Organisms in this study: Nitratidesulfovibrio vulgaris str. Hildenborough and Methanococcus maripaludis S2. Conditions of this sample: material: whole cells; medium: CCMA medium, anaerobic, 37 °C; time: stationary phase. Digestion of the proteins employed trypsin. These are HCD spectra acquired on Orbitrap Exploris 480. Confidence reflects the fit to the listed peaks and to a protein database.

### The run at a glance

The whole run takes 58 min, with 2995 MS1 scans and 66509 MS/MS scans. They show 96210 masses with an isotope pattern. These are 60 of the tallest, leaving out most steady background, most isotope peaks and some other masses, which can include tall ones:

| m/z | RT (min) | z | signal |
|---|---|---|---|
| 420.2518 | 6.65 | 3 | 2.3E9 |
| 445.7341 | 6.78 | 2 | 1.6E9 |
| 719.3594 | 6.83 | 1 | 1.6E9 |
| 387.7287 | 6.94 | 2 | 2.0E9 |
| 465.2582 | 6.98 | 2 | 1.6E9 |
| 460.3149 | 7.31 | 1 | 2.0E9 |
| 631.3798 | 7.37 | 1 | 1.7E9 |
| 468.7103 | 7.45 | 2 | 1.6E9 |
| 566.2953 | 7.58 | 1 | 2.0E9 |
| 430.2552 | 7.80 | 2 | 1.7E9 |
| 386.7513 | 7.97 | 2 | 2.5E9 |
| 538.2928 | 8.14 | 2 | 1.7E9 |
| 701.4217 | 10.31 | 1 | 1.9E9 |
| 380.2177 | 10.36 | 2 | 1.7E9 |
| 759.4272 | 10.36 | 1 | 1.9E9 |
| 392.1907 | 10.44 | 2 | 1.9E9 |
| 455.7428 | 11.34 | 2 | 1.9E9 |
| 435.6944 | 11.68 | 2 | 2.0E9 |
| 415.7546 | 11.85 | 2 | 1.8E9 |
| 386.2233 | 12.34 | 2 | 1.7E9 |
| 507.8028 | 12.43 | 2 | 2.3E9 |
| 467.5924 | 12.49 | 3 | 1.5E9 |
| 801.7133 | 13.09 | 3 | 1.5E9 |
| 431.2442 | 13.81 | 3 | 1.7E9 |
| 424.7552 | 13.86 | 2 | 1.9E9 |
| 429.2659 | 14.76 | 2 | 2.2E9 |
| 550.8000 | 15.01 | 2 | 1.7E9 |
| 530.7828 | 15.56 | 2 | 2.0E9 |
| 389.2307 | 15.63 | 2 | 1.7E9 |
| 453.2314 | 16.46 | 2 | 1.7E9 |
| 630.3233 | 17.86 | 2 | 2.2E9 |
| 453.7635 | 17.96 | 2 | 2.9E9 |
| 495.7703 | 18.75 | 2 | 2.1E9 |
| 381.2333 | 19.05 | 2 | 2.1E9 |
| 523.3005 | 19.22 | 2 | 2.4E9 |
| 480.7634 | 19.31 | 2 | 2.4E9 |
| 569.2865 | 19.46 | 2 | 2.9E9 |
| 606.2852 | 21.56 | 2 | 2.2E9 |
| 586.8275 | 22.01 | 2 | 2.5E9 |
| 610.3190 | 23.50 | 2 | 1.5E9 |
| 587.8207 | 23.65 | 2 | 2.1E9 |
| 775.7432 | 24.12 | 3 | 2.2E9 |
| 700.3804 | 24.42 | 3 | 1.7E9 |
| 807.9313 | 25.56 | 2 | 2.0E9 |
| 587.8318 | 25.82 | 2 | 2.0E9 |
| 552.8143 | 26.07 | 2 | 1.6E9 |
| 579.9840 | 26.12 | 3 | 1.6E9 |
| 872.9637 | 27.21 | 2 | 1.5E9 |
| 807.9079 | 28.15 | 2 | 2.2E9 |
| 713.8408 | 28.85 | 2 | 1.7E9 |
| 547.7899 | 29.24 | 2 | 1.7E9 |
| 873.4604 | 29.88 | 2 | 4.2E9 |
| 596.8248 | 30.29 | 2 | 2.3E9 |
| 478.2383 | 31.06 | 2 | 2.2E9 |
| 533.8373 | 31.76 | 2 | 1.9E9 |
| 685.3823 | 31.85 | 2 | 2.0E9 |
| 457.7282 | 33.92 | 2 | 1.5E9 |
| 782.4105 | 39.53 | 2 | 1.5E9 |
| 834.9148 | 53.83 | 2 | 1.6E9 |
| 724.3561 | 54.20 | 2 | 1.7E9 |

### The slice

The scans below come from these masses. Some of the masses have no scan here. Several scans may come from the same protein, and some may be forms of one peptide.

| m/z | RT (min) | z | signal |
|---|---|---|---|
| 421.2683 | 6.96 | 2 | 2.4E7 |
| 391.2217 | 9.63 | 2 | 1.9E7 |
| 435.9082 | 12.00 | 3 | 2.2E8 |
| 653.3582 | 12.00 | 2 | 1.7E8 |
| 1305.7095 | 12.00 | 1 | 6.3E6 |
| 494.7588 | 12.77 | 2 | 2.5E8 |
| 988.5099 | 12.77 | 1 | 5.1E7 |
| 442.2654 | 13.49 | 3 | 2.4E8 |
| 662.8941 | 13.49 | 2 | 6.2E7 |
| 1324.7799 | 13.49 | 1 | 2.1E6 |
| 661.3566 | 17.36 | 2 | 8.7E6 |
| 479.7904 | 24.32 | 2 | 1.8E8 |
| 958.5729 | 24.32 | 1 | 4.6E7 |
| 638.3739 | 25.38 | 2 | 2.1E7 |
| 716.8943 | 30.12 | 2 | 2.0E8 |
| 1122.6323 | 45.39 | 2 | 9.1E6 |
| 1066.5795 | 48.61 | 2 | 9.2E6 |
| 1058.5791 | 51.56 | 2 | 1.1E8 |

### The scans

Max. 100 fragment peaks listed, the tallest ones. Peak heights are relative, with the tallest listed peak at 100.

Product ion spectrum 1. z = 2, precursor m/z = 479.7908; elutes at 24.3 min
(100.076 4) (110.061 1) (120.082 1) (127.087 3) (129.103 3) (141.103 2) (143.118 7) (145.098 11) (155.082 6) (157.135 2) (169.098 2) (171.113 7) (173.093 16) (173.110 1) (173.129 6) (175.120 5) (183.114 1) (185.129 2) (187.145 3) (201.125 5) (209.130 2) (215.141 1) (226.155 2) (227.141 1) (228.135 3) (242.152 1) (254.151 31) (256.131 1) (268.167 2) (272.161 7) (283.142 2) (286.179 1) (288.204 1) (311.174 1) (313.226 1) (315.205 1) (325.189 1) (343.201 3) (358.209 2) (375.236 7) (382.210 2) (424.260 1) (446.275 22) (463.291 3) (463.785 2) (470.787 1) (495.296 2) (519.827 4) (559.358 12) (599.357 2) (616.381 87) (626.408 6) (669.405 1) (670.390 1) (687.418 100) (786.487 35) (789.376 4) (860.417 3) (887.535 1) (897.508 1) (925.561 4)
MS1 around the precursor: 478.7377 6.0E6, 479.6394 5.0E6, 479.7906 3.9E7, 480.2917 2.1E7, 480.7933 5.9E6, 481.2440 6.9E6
Assignments:
y1: 175.120
y2: 288.204
y3: 375.236
y4: 446.275
y5: 559.358
y6: 616.381
y7: 687.418
y8: 786.487
y9: 887.535
b2: 173.093
b3: 272.161
b4: 343.201
y3-NH3: 358.209
y6-NH3: 599.357
y7-H2O: 669.405
y7-NH3: 670.390
b2-H2O: 155.082
b3-H2O: 254.151
b4-H2O: 325.189
b5-H2O: 382.210
b6-H2O: 495.296
a2: 145.098
a4: 315.205
prec-H2O(2+): 470.787
internal VA-CO: 143.118
internal LA-CO: 157.135
internal VA: 171.113
internal TV-CO: 173.129
internal TV-H2O: 183.114
internal LA: 185.129
internal TV: 201.125
internal VAG: 228.135
internal AGL: 242.152
Interpretation: ATVAGLASLR (99%)

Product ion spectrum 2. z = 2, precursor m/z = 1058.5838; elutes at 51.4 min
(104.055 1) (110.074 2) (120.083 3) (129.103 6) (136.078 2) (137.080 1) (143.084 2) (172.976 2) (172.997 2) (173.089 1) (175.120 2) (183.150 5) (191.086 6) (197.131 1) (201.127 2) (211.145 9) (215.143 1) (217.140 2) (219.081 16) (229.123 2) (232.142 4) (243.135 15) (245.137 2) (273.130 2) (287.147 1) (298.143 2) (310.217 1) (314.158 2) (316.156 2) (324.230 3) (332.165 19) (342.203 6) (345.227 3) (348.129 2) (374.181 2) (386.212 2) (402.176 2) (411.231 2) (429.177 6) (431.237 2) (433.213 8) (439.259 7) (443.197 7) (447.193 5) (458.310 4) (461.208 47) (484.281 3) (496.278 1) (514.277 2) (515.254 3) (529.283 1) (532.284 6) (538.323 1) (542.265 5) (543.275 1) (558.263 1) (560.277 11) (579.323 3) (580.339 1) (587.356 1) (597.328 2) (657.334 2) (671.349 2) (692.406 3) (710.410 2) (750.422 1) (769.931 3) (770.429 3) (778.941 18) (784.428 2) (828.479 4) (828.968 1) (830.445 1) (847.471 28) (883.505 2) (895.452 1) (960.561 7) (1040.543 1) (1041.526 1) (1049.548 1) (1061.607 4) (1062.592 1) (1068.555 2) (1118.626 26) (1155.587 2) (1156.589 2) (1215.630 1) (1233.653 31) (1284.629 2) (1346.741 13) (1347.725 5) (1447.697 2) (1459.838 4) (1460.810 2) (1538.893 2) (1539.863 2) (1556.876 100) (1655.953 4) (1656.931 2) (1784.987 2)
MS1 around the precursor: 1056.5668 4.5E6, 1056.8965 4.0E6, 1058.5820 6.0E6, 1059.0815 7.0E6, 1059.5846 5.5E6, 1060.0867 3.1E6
Assignments:
y1: 175.120
y2: 232.142
y3: 345.227
y4: 458.310
y5: 587.356
y6: 750.422
y7: 847.471
y8: 960.561
y9: 1061.607
y10: 1118.626
y11: 1233.653
y12: 1346.741
y13: 1459.838
y14: 1556.876
y14(2+): 778.941
y15: 1655.953
y15(2+): 828.479
y16: 1784.987
b2: 219.081
b3: 332.165
b4: 461.208
b5: 560.277
b6: 657.334
b8: 883.505
b11: 1156.589
y7-NH3: 830.445
y11-H2O: 1215.630
y14-NH3: 1539.863
y14-H2O(2+): 769.931
y14-NH3(2+): 770.429
b3-H2O: 314.158
b4-H2O: 443.197
b5-H2O: 542.265
a2: 191.086
a4: 433.213
a5: 532.284
internal PL-CO: 183.150
internal VP: 197.131
internal PL: 211.145
internal IE: 243.135
internal PLI: 324.230
internal IEV: 342.203
internal IEVP: 439.259
internal PLIDG: 496.278
internal PLIDGT: 597.328
immonium M: 104.055
immonium Y: 136.078
Interpretation: SMIEVPLIDGTLPYEILGR (99%)

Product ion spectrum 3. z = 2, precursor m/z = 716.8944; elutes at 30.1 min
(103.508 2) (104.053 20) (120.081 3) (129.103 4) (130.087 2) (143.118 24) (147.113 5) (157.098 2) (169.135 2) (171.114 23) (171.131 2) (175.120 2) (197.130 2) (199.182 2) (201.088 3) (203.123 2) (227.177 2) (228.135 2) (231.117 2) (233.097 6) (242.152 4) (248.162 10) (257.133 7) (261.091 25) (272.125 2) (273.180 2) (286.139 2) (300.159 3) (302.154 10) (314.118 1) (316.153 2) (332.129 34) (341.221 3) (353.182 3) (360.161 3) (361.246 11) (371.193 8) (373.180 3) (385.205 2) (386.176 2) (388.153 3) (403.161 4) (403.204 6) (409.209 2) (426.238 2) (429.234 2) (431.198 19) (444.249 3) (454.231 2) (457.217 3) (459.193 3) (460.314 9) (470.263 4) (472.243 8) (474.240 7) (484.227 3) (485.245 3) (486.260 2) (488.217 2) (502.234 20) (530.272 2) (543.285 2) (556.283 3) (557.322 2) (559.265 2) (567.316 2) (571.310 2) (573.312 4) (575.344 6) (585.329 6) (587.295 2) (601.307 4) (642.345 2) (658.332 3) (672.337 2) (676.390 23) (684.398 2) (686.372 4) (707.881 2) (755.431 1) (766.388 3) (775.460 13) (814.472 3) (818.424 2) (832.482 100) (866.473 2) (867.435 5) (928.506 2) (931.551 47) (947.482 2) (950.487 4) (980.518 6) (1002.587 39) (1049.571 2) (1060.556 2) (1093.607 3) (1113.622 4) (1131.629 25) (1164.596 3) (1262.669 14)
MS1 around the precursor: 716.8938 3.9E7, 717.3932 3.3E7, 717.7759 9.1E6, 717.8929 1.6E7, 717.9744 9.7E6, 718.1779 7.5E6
Assignments:
y1: 147.113
y2: 248.162
y3: 361.246
y4: 460.314
y5: 575.344
y6: 676.390
y7: 775.460
y8: 832.482
y9: 931.551
y10: 1002.587
y11: 1131.629
y12: 1262.669
b2: 171.114
b3: 302.154
b4: 431.198
b5: 502.234
b6: 601.307
b7: 658.332
y1-H2O: 129.103
y1-NH3: 130.087
y8-H2O: 814.472
y11-H2O: 1113.622
b5-H2O: 484.227
a2: 143.118
a4: 403.204
a5: 474.240
a6: 573.312
prec-H2O(2+): 707.881
internal VG: 157.098
internal EA: 201.088
internal VM-CO: 203.123
internal AVG: 228.135
internal VM: 231.117
internal ME-CO: 233.097
internal ME: 261.091
internal EAV: 300.159
internal MEA-H2O: 314.118
internal VTD: 316.153
internal MEA: 332.129
internal VME: 360.161
internal TDVL: 429.234
immonium M: 104.053
Interpretation: AVMEAVGVTDVLTK (99%)

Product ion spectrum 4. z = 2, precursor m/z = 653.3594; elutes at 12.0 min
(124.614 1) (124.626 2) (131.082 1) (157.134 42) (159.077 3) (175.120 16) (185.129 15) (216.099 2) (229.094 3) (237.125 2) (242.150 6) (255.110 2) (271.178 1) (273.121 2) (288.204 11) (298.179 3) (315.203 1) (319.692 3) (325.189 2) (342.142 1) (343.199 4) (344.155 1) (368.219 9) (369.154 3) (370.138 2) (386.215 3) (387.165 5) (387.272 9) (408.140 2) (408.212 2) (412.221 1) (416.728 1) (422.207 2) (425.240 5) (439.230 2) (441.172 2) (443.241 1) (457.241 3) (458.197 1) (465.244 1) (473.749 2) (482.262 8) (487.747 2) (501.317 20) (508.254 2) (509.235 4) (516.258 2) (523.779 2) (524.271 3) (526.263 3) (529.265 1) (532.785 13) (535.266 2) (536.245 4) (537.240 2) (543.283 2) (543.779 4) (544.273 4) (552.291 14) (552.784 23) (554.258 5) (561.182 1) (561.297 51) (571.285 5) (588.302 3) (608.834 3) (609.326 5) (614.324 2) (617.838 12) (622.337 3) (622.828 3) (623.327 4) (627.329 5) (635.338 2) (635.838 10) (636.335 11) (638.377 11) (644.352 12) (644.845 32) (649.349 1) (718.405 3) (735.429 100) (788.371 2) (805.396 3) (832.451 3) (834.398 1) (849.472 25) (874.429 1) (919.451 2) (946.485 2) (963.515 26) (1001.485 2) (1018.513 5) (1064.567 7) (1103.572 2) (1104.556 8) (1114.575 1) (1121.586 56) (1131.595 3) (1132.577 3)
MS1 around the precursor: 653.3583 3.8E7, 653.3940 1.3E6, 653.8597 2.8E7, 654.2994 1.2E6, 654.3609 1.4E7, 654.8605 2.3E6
Assignments:
y1: 175.120
y2: 288.204
y3: 387.272
y4: 501.317
y5: 638.377
y6: 735.429
y6(2+): 368.219
y7: 849.472
y7(2+): 425.240
y8: 963.515
y8(2+): 482.262
y9: 1064.567
y9(2+): 532.785
y10: 1121.586
y10(2+): 561.297
y11(2+): 617.838
b2: 185.129
b3: 242.150
b4: 343.199
b5: 457.241
b6: 571.285
b8: 805.396
b9: 919.451
b10: 1018.513
b11: 1131.595
y2-NH3: 271.178
y6-NH3: 718.405
y7-NH3: 832.451
y7-NH3(2+): 416.728
y8-NH3: 946.485
y8-NH3(2+): 473.749
y9-H2O(2+): 523.779
y9-NH3(2+): 524.271
y10-H2O: 1103.572
y10-NH3: 1104.556
y10-H2O(2+): 552.291
y10-NH3(2+): 552.784
y11-H2O(2+): 608.834
y11-NH3(2+): 609.326
b4-H2O: 325.189
b5-H2O: 439.230
b6-NH3: 554.258
b8-NH3: 788.371
b10-NH3: 1001.485
b11-NH3: 1114.575
a2: 157.134
a4: 315.203
prec-H2O(2+): 644.352
prec-NH3(2+): 644.845
internal GT-CO: 131.082
internal GT: 159.077
internal TN: 216.099
internal NN: 229.094
internal GTN-H2O: 255.110
internal GTN: 273.121
internal GTNN: 387.165
Interpretation: AIGTNNPHNVLR (99%)

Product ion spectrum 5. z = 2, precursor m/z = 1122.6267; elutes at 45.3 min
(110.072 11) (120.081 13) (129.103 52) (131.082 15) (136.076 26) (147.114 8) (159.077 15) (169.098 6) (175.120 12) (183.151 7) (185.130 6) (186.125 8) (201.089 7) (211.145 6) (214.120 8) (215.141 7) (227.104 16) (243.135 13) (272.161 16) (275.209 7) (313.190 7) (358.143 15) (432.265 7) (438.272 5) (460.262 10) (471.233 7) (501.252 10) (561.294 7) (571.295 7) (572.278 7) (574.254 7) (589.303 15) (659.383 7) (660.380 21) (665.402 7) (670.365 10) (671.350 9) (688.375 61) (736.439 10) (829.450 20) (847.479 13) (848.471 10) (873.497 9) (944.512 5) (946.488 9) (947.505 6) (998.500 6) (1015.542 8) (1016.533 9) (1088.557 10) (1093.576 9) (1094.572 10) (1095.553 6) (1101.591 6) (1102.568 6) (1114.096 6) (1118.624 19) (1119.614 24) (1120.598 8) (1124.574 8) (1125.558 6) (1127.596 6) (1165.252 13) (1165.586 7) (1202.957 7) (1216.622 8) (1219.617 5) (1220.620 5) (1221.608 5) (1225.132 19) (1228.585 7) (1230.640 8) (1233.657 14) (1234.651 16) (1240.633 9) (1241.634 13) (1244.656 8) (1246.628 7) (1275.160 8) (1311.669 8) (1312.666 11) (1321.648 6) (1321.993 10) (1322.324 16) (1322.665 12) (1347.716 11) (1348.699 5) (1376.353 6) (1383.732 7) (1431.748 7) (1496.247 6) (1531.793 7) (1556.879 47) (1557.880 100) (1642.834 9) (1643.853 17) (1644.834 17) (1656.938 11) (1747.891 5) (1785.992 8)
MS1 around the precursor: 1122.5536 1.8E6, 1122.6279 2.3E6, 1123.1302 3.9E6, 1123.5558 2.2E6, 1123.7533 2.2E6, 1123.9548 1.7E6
Relative to scan 2, this peptide measures about 128.09 Da heavier. Shared peaks include that scan's y1, y7, y10, y11 and y14. Shifted by that mass: scan 2's b3 to 460.262 (b4 here), b4 to 589.303 (b5 here), b5 to 688.375 (b6 here).
Assignments:
y1: 175.120
y7: 847.479
y10: 1118.624
y11: 1233.657
y14: 1556.879
b4: 460.262
b5: 589.303
b6: 688.375
b15(2+): 829.450
y10-NH3: 1101.591
y11-NH3: 1216.622
b5-H2O: 571.295
b5-NH3: 572.278
b6-H2O: 670.365
b6-NH3: 671.350
a4: 432.265
a6: 660.380
internal GTL: 272.161
immonium Y: 136.076
y11 13C: 1234.651
Interpretation: KSMIEVPLIDGTLPYEILGR (90%)

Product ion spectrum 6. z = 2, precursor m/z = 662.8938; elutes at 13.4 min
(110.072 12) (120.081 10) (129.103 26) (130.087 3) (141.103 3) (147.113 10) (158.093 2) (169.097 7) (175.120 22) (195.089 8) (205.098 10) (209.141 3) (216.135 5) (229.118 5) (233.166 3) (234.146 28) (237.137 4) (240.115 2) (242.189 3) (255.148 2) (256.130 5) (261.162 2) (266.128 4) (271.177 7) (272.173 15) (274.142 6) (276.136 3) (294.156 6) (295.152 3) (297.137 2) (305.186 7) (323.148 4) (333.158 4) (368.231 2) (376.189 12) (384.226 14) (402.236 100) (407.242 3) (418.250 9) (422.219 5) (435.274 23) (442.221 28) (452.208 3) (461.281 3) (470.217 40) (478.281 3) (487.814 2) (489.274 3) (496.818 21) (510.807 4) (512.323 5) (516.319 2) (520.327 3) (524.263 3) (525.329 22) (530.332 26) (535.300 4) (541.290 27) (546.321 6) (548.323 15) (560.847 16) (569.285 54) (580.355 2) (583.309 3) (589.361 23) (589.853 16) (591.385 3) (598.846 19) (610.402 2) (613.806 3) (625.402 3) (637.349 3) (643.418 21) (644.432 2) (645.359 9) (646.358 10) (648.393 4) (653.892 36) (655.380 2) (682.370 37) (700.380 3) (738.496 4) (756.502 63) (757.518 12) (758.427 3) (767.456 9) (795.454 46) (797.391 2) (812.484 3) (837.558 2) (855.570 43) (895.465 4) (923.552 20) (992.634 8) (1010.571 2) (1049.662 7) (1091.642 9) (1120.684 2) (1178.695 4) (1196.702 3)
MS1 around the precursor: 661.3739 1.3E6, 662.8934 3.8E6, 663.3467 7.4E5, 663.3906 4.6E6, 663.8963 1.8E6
Assignments:
y1: 147.113
y2: 234.146
y3: 305.186
y4: 402.236
y5: 530.332
y6: 643.418
y7: 756.502
y8: 855.570
y9: 992.634
y9(2+): 496.818
y10: 1049.662
y10(2+): 525.329
y11: 1120.684
y11(2+): 560.847
y12(2+): 589.361
b2: 205.098
b3: 276.136
b4: 333.158
b5: 470.217
b6: 569.285
b7: 682.370
b8: 795.454
b9: 923.552
b10(2+): 510.807
b11: 1091.642
b11(2+): 546.321
y1-H2O: 129.103
y1-NH3: 130.087
y2-H2O: 216.135
y4-H2O: 384.226
y5-H2O: 512.323
y6-H2O: 625.402
y7-H2O: 738.496
y8-H2O: 837.558
y9-H2O(2+): 487.814
y10-H2O(2+): 516.319
y12-H2O(2+): 580.355
b5-H2O: 452.208
a5: 442.221
a6: 541.290
a8: 767.456
prec-H2O(2+): 653.892
internal PA-CO: 141.103
internal PA: 169.097
internal GH: 195.089
internal HV-CO: 209.141
internal HV: 237.137
internal LK: 242.189
internal PAS: 256.130
internal AGH: 266.128
internal GHV: 294.156
internal GAGH: 323.148
internal GHVL: 407.242
immonium H: 110.072
immonium F: 120.081
Interpretation: FGAGHVLLKPASK (99%)

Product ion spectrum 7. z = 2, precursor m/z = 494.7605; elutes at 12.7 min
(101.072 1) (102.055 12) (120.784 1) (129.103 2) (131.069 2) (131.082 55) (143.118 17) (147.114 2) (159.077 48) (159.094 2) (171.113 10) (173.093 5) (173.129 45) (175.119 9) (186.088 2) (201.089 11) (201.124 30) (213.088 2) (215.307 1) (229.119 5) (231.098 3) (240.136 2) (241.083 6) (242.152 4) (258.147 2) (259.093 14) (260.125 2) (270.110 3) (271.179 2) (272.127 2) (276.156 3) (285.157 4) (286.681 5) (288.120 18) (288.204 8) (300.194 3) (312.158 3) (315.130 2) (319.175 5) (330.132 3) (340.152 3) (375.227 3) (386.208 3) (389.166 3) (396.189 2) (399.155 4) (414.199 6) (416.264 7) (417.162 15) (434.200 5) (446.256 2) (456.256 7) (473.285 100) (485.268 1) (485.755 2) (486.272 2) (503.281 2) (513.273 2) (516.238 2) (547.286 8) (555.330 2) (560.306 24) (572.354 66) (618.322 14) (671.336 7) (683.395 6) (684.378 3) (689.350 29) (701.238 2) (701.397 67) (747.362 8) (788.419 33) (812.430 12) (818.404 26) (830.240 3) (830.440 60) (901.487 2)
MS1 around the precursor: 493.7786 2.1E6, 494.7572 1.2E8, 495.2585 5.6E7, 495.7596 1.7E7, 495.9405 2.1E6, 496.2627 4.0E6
Assignments:
y1: 175.119
y2: 288.204
y3: 416.264
y4: 473.285
y5: 572.354
y5(2+): 286.681
y6: 701.397
y7: 830.440
b2: 159.077
b3: 288.120
b4: 417.162
b5: 516.238
y2-NH3: 271.179
y4-NH3: 456.256
y5-NH3: 555.330
y7-H2O: 812.430
b3-H2O: 270.110
b4-H2O: 399.155
a2: 131.082
a3: 260.125
a4: 389.166
prec-H2O(2+): 485.755
internal AE-CO: 173.093
internal GQ: 186.088
internal AE: 201.089
internal EV: 229.119
internal EE-CO: 231.098
internal EE-H2O: 241.083
internal QL: 242.152
internal EE: 259.093
internal VGQ: 285.157
internal AEE: 330.132
internal EVGQ: 414.199
immonium Q: 101.072
immonium E: 102.055
Interpretation: SAEEVGQLR (99%)
Looks chimeric with: SLVEGGAVEK, charge 2, m/z 494.77; its peaks: y1 147.114, b2 201.124, y2 276.156, b3 300.194, y3 375.227, y5 503.281, y6 560.306, y7 689.350, y8 788.419

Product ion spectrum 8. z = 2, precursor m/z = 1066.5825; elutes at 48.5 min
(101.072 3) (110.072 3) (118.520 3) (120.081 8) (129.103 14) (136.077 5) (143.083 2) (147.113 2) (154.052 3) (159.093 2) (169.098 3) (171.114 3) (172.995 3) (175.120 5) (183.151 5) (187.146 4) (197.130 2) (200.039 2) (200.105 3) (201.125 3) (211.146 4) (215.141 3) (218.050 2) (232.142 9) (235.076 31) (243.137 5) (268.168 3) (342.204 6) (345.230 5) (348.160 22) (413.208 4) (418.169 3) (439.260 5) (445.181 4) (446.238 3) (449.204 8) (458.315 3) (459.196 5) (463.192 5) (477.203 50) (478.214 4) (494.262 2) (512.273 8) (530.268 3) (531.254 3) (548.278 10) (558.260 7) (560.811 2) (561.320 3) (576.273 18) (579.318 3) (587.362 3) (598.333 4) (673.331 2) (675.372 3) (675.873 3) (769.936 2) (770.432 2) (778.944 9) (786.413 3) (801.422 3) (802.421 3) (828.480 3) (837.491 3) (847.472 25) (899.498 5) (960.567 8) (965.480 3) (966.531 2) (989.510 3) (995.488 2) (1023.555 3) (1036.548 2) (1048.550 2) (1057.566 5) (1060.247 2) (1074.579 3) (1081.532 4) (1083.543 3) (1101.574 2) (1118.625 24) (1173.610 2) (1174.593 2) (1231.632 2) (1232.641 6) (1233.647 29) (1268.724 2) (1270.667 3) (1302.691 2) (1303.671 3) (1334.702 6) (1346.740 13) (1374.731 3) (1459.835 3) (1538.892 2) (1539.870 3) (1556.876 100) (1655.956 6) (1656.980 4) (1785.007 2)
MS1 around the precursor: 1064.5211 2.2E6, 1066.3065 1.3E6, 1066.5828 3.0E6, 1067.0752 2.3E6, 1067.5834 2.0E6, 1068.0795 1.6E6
Relative to scan 2, the neutral mass is about 16.00 Da heavier. Recurring here: scan 2's y11, y12, y13, y14, y14(2+), y15, y15(2+) and y16. Moved by the same mass: scan 2's b2 to 235.076, b3 to 348.160, b4 to 477.203, b5 to 576.273, b6 to 673.331.
Assignments:
y1: 175.120
y2: 232.142
y3: 345.230
y4: 458.315
y5: 587.362
y7: 847.472
y8: 960.567
y10: 1118.625
y11: 1233.647
y12: 1346.740
y13: 1459.835
y14: 1556.876
y14(2+): 778.944
y15: 1655.956
y15(2+): 828.480
y16: 1785.007
b2: 235.076
b3: 348.160
b4: 477.203
b5: 576.273
b6: 673.331
b7: 786.413
b8: 899.498
y14-H2O: 1538.892
y14-NH3: 1539.870
y14-H2O(2+): 769.936
y14-NH3(2+): 770.432
b4-CH4SO: 413.208
b4-H2O: 459.196
b5-CH4SO: 512.273
b5-H2O: 558.260
a5: 548.278
prec-H2O(2+): 1057.566
internal LG: 171.114
internal PL-CO: 183.151
internal TL-CO: 187.146
internal VP: 197.130
internal PL: 211.146
internal TL: 215.141
internal IE: 243.137
internal IEV: 342.204
internal IEVP: 439.260
immonium Y: 136.077
Interpretation: SM(ox)IEVPLIDGTLPYEILGR (90%)

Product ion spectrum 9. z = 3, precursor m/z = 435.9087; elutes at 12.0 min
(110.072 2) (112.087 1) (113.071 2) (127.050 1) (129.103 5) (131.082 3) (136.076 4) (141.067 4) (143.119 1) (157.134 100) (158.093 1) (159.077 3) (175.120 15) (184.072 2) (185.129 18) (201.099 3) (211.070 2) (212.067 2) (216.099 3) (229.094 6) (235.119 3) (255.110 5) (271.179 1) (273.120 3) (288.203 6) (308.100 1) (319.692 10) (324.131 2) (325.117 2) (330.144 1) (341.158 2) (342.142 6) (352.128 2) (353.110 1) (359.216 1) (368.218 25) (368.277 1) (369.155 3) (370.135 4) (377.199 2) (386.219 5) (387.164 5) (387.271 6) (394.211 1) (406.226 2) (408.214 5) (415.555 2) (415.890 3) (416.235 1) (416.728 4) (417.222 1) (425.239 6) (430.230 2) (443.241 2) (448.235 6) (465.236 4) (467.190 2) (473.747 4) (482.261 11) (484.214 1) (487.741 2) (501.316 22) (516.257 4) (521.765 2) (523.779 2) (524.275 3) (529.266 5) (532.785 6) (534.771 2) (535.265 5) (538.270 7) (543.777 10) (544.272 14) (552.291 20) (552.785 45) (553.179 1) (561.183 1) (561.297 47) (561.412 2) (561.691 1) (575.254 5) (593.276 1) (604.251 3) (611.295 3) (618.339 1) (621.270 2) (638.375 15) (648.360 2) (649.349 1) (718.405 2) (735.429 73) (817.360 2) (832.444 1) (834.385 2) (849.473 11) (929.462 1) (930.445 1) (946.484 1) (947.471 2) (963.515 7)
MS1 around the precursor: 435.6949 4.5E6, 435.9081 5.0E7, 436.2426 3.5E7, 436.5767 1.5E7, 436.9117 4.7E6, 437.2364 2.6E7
Same neutral mass as scan 4, in a different charge state and at about the same time. The peaks in common include scan 4's y6, y6(2+), y7, y7(2+), y8, y8(2+), y9(2+) and y10(2+).
Assignments:
y1: 175.120
y2: 288.203
y3: 387.271
y4: 501.316
y5: 638.375
y5(2+): 319.692
y6: 735.429
y6(2+): 368.218
y7: 849.473
y7(2+): 425.239
y8: 963.515
y8(2+): 482.261
y9(2+): 532.785
y10(2+): 561.297
b2: 185.129
y1-NH3: 158.093
y2-NH3: 271.179
y6-NH3: 718.405
y7-NH3: 832.444
y7-NH3(2+): 416.728
y8-NH3: 946.484
y8-NH3(2+): 473.747
y9-H2O(2+): 523.779
y9-NH3(2+): 524.275
y10-H2O(2+): 552.291
y10-NH3(2+): 552.785
a2: 157.134
prec-NH3(3+): 430.230
internal GT-CO: 131.082
internal GT-H2O: 141.067
internal GT: 159.077
internal NN-CO: 201.099
internal TN: 216.099
internal NN: 229.094
internal PH: 235.119
internal GTN-H2O: 255.110
internal GTN: 273.120
internal TNN: 330.144
internal GTNN: 387.164
internal PHNV: 448.235
immonium H: 110.072
immonium R-NH3: 112.087
Interpretation: AIGTNNPHNVLR (99%)

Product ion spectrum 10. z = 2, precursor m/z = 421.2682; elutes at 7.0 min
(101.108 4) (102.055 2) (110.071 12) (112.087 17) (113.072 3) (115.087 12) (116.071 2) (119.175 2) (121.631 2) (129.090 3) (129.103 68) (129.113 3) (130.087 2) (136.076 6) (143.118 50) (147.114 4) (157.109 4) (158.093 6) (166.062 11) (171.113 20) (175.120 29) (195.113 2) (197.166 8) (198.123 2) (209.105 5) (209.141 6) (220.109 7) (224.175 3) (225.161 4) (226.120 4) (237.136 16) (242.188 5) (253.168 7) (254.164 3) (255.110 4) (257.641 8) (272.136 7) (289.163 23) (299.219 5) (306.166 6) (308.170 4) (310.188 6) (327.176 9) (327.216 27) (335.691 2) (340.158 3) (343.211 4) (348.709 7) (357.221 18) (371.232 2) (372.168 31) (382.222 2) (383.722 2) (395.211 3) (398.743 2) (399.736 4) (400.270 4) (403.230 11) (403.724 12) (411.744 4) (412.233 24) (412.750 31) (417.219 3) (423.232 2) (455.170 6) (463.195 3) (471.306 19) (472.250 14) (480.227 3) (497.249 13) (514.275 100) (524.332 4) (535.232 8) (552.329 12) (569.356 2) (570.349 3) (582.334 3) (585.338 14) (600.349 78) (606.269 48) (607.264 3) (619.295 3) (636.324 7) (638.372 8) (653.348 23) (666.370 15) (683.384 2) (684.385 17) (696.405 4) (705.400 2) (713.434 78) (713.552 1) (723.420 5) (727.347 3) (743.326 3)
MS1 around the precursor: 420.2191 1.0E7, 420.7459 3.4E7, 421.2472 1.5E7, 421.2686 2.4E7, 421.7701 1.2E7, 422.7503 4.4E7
Assignments:
y1: 147.114
y3: 400.270
y4: 471.306
y5: 600.349
y6: 713.434
y6(2+): 357.221
b2: 242.188
b3: 371.232
y1-H2O: 129.103
y1-NH3: 130.087
y5-H2O: 582.334
y6-NH3: 696.405
y6-NH3(2+): 348.709
b2-H2O: 224.175
b2-NH3: 225.161
a1: 101.108
immonium E: 102.055
immonium R-NH3: 112.087
immonium R: 129.113
Interpretation: KLEAPRK (99%)
Looks chimeric with: GLRPQNR, charge 2, m/z 420.75; its peaks: b2 171.113, y1 175.120, y2 289.163, b3 327.216, y4 514.275, b5 552.329, b6 666.370

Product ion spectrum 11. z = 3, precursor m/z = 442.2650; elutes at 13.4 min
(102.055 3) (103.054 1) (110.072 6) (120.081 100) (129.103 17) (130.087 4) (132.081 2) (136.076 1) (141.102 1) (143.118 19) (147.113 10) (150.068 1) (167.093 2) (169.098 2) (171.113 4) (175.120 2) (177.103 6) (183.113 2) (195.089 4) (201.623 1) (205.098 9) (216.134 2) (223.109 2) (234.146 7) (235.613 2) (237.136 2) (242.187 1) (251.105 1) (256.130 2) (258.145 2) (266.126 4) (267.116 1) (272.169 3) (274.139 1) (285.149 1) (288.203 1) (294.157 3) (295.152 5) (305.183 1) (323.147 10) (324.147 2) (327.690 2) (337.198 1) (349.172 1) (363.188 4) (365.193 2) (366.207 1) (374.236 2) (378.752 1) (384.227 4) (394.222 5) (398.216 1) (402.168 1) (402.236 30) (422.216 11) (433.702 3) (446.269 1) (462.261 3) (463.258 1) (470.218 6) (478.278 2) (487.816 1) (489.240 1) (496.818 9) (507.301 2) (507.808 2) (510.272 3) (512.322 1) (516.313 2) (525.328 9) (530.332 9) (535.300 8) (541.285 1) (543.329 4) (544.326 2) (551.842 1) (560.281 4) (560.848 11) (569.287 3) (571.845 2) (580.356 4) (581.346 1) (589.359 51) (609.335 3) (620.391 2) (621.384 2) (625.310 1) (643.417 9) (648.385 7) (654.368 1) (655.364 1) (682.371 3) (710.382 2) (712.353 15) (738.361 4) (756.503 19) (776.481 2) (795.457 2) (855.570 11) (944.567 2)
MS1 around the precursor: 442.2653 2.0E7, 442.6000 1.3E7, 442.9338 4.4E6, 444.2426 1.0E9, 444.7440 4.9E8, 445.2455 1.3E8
Same neutral mass as scan 6, at another charge and at about the same time. The peaks in common include scan 6's y5, y6, y7, y8, y9(2+), y10(2+), y11(2+) and y12(2+).
Assignments:
y1: 147.113
y2: 234.146
y3: 305.183
y4: 402.236
y4(2+): 201.623
y5: 530.332
y6: 643.417
y7: 756.503
y7(2+): 378.752
y8: 855.570
y9(2+): 496.818
y10(2+): 525.328
y11(2+): 560.848
y11(3+): 374.236
y12(2+): 589.359
b2: 205.098
b5: 470.218
b5(2+): 235.613
b6: 569.287
b6(2+): 285.149
b7: 682.371
b8: 795.457
y1-H2O: 129.103
y1-NH3: 130.087
y2-H2O: 216.134
y4-H2O: 384.227
y5-H2O: 512.322
y9-H2O(2+): 487.816
y11-H2O(2+): 551.842
y12-H2O(2+): 580.356
a2: 177.103
internal PA-CO: 141.102
internal GH-CO: 167.093
internal PA: 169.098
internal GH: 195.089
internal HV: 237.136
internal LK: 242.187
internal PAS: 256.130
internal AGH: 266.126
internal GHV: 294.157
internal GAGH: 323.147
internal AGHV: 365.193
immonium H: 110.072
immonium F: 120.081
Interpretation: FGAGHVLLKPASK (99%)
Looks chimeric with: GISYVSEK, charge 2, m/z 441.73; its peaks: b2 171.113, b3 258.145, y3 363.188, y4 462.261, y6 712.353

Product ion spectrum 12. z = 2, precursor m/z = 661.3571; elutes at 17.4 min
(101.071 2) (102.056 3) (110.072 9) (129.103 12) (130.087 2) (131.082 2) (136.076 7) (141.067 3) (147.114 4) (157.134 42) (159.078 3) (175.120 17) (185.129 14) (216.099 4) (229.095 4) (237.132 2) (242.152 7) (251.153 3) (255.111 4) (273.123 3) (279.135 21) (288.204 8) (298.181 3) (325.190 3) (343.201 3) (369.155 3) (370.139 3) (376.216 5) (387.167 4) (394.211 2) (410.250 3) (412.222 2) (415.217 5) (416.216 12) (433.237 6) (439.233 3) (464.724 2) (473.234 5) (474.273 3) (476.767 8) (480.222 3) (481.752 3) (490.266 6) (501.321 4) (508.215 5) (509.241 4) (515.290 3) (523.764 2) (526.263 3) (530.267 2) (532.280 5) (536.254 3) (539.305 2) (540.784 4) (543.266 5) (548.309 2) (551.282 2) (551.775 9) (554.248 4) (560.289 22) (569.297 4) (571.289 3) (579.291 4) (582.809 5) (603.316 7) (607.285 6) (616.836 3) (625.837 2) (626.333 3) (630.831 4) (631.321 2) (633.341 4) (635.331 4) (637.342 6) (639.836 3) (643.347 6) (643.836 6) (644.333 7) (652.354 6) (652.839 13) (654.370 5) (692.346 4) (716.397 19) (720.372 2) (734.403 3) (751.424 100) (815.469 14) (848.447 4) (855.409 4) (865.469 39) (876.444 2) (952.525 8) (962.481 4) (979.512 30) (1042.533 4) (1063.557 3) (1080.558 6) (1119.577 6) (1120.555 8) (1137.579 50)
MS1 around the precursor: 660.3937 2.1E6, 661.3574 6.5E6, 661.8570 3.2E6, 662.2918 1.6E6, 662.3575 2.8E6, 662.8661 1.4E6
Relative to scan 9, the neutral mass is about 16.00 Da heavier. Recurring here: that scan's b2, y1, y2 and y4. Moved by the same mass, divided by the ion's charge: scan 9's y5 to 654.370, y6 to 751.424, y6(2+) to 376.216, y7 to 865.469, y7(2+) to 433.237.
Assignments:
y1: 175.120
y2: 288.204
y4: 501.321
y5: 654.370
y6: 751.424
y6(2+): 376.216
y7: 865.469
y7(2+): 433.237
y8: 979.512
y9: 1080.558
y9(2+): 540.784
y10: 1137.579
y10(2+): 569.297
y11(2+): 625.837
b2: 185.129
b3: 242.152
b4: 343.201
b6: 571.289
y5-NH3: 637.342
y6-NH3: 734.403
y7-NH3: 848.447
y8-NH3: 962.481
y10-H2O: 1119.577
y10-NH3: 1120.555
y10-H2O(2+): 560.289
y11-H2O(2+): 616.836
b4-H2O: 325.190
b5-H2O: 439.233
b10-NH3(2+): 509.241
a2: 157.134
prec-H2O(2+): 652.354
prec-NH3(2+): 652.839
internal GT-CO: 131.082
internal GT-H2O: 141.067
internal GT: 159.078
internal TN: 216.099
internal NN: 229.095
internal GTN-H2O: 255.111
internal GTN: 273.123
internal GTNN: 387.167
immonium H: 110.072
y11(2+) 13C: 626.333
Interpretation: AIGTNNPH(ox)NVLR (75%)

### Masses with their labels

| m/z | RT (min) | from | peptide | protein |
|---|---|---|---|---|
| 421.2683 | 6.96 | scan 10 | KLEAPRK | rpsE |
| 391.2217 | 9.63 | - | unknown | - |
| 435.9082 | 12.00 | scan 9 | AIGTNNPHNVLR | rpsE |
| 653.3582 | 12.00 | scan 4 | AIGTNNPHNVLR | rpsE |
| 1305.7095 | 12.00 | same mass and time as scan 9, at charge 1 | AIGTNNPHNVLR | rpsE |
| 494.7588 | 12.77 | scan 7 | SAEEVGQLR | rpsE |
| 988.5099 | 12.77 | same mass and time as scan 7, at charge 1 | SAEEVGQLR | rpsE |
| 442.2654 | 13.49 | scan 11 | FGAGHVLLKPASK | rpsE |
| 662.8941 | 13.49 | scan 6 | FGAGHVLLKPASK | rpsE |
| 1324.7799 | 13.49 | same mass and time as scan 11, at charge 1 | FGAGHVLLKPASK | rpsE |
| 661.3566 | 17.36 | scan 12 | AIGTNNPH(ox)NVLR (uncertain) | rpsE, if the peptide is right |
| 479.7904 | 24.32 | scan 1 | ATVAGLASLR | rpsE |
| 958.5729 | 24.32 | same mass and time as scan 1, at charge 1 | ATVAGLASLR | rpsE |
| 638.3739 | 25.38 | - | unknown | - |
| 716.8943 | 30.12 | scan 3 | AVMEAVGVTDVLTK | rpsE |
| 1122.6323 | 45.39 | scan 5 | KSMIEVPLIDGTLPYEILGR | rpsE |
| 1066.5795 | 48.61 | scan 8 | SM(ox)IEVPLIDGTLPYEILGR | rpsE |
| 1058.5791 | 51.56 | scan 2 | SMIEVPLIDGTLPYEILGR | rpsE |

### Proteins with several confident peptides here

- Scans 1, 2, 3, 4, 5, 6, 7, 8, 9, 10 and 11: 8 peptides of Small ribosomal subunit protein uS5 (rpsE, Q72CG3, Nitratidesulfovibrio vulgaris). These scans cover residues 66-98, 110-154 and 157-163 of its 163 residues. Scan 12 may belong here too.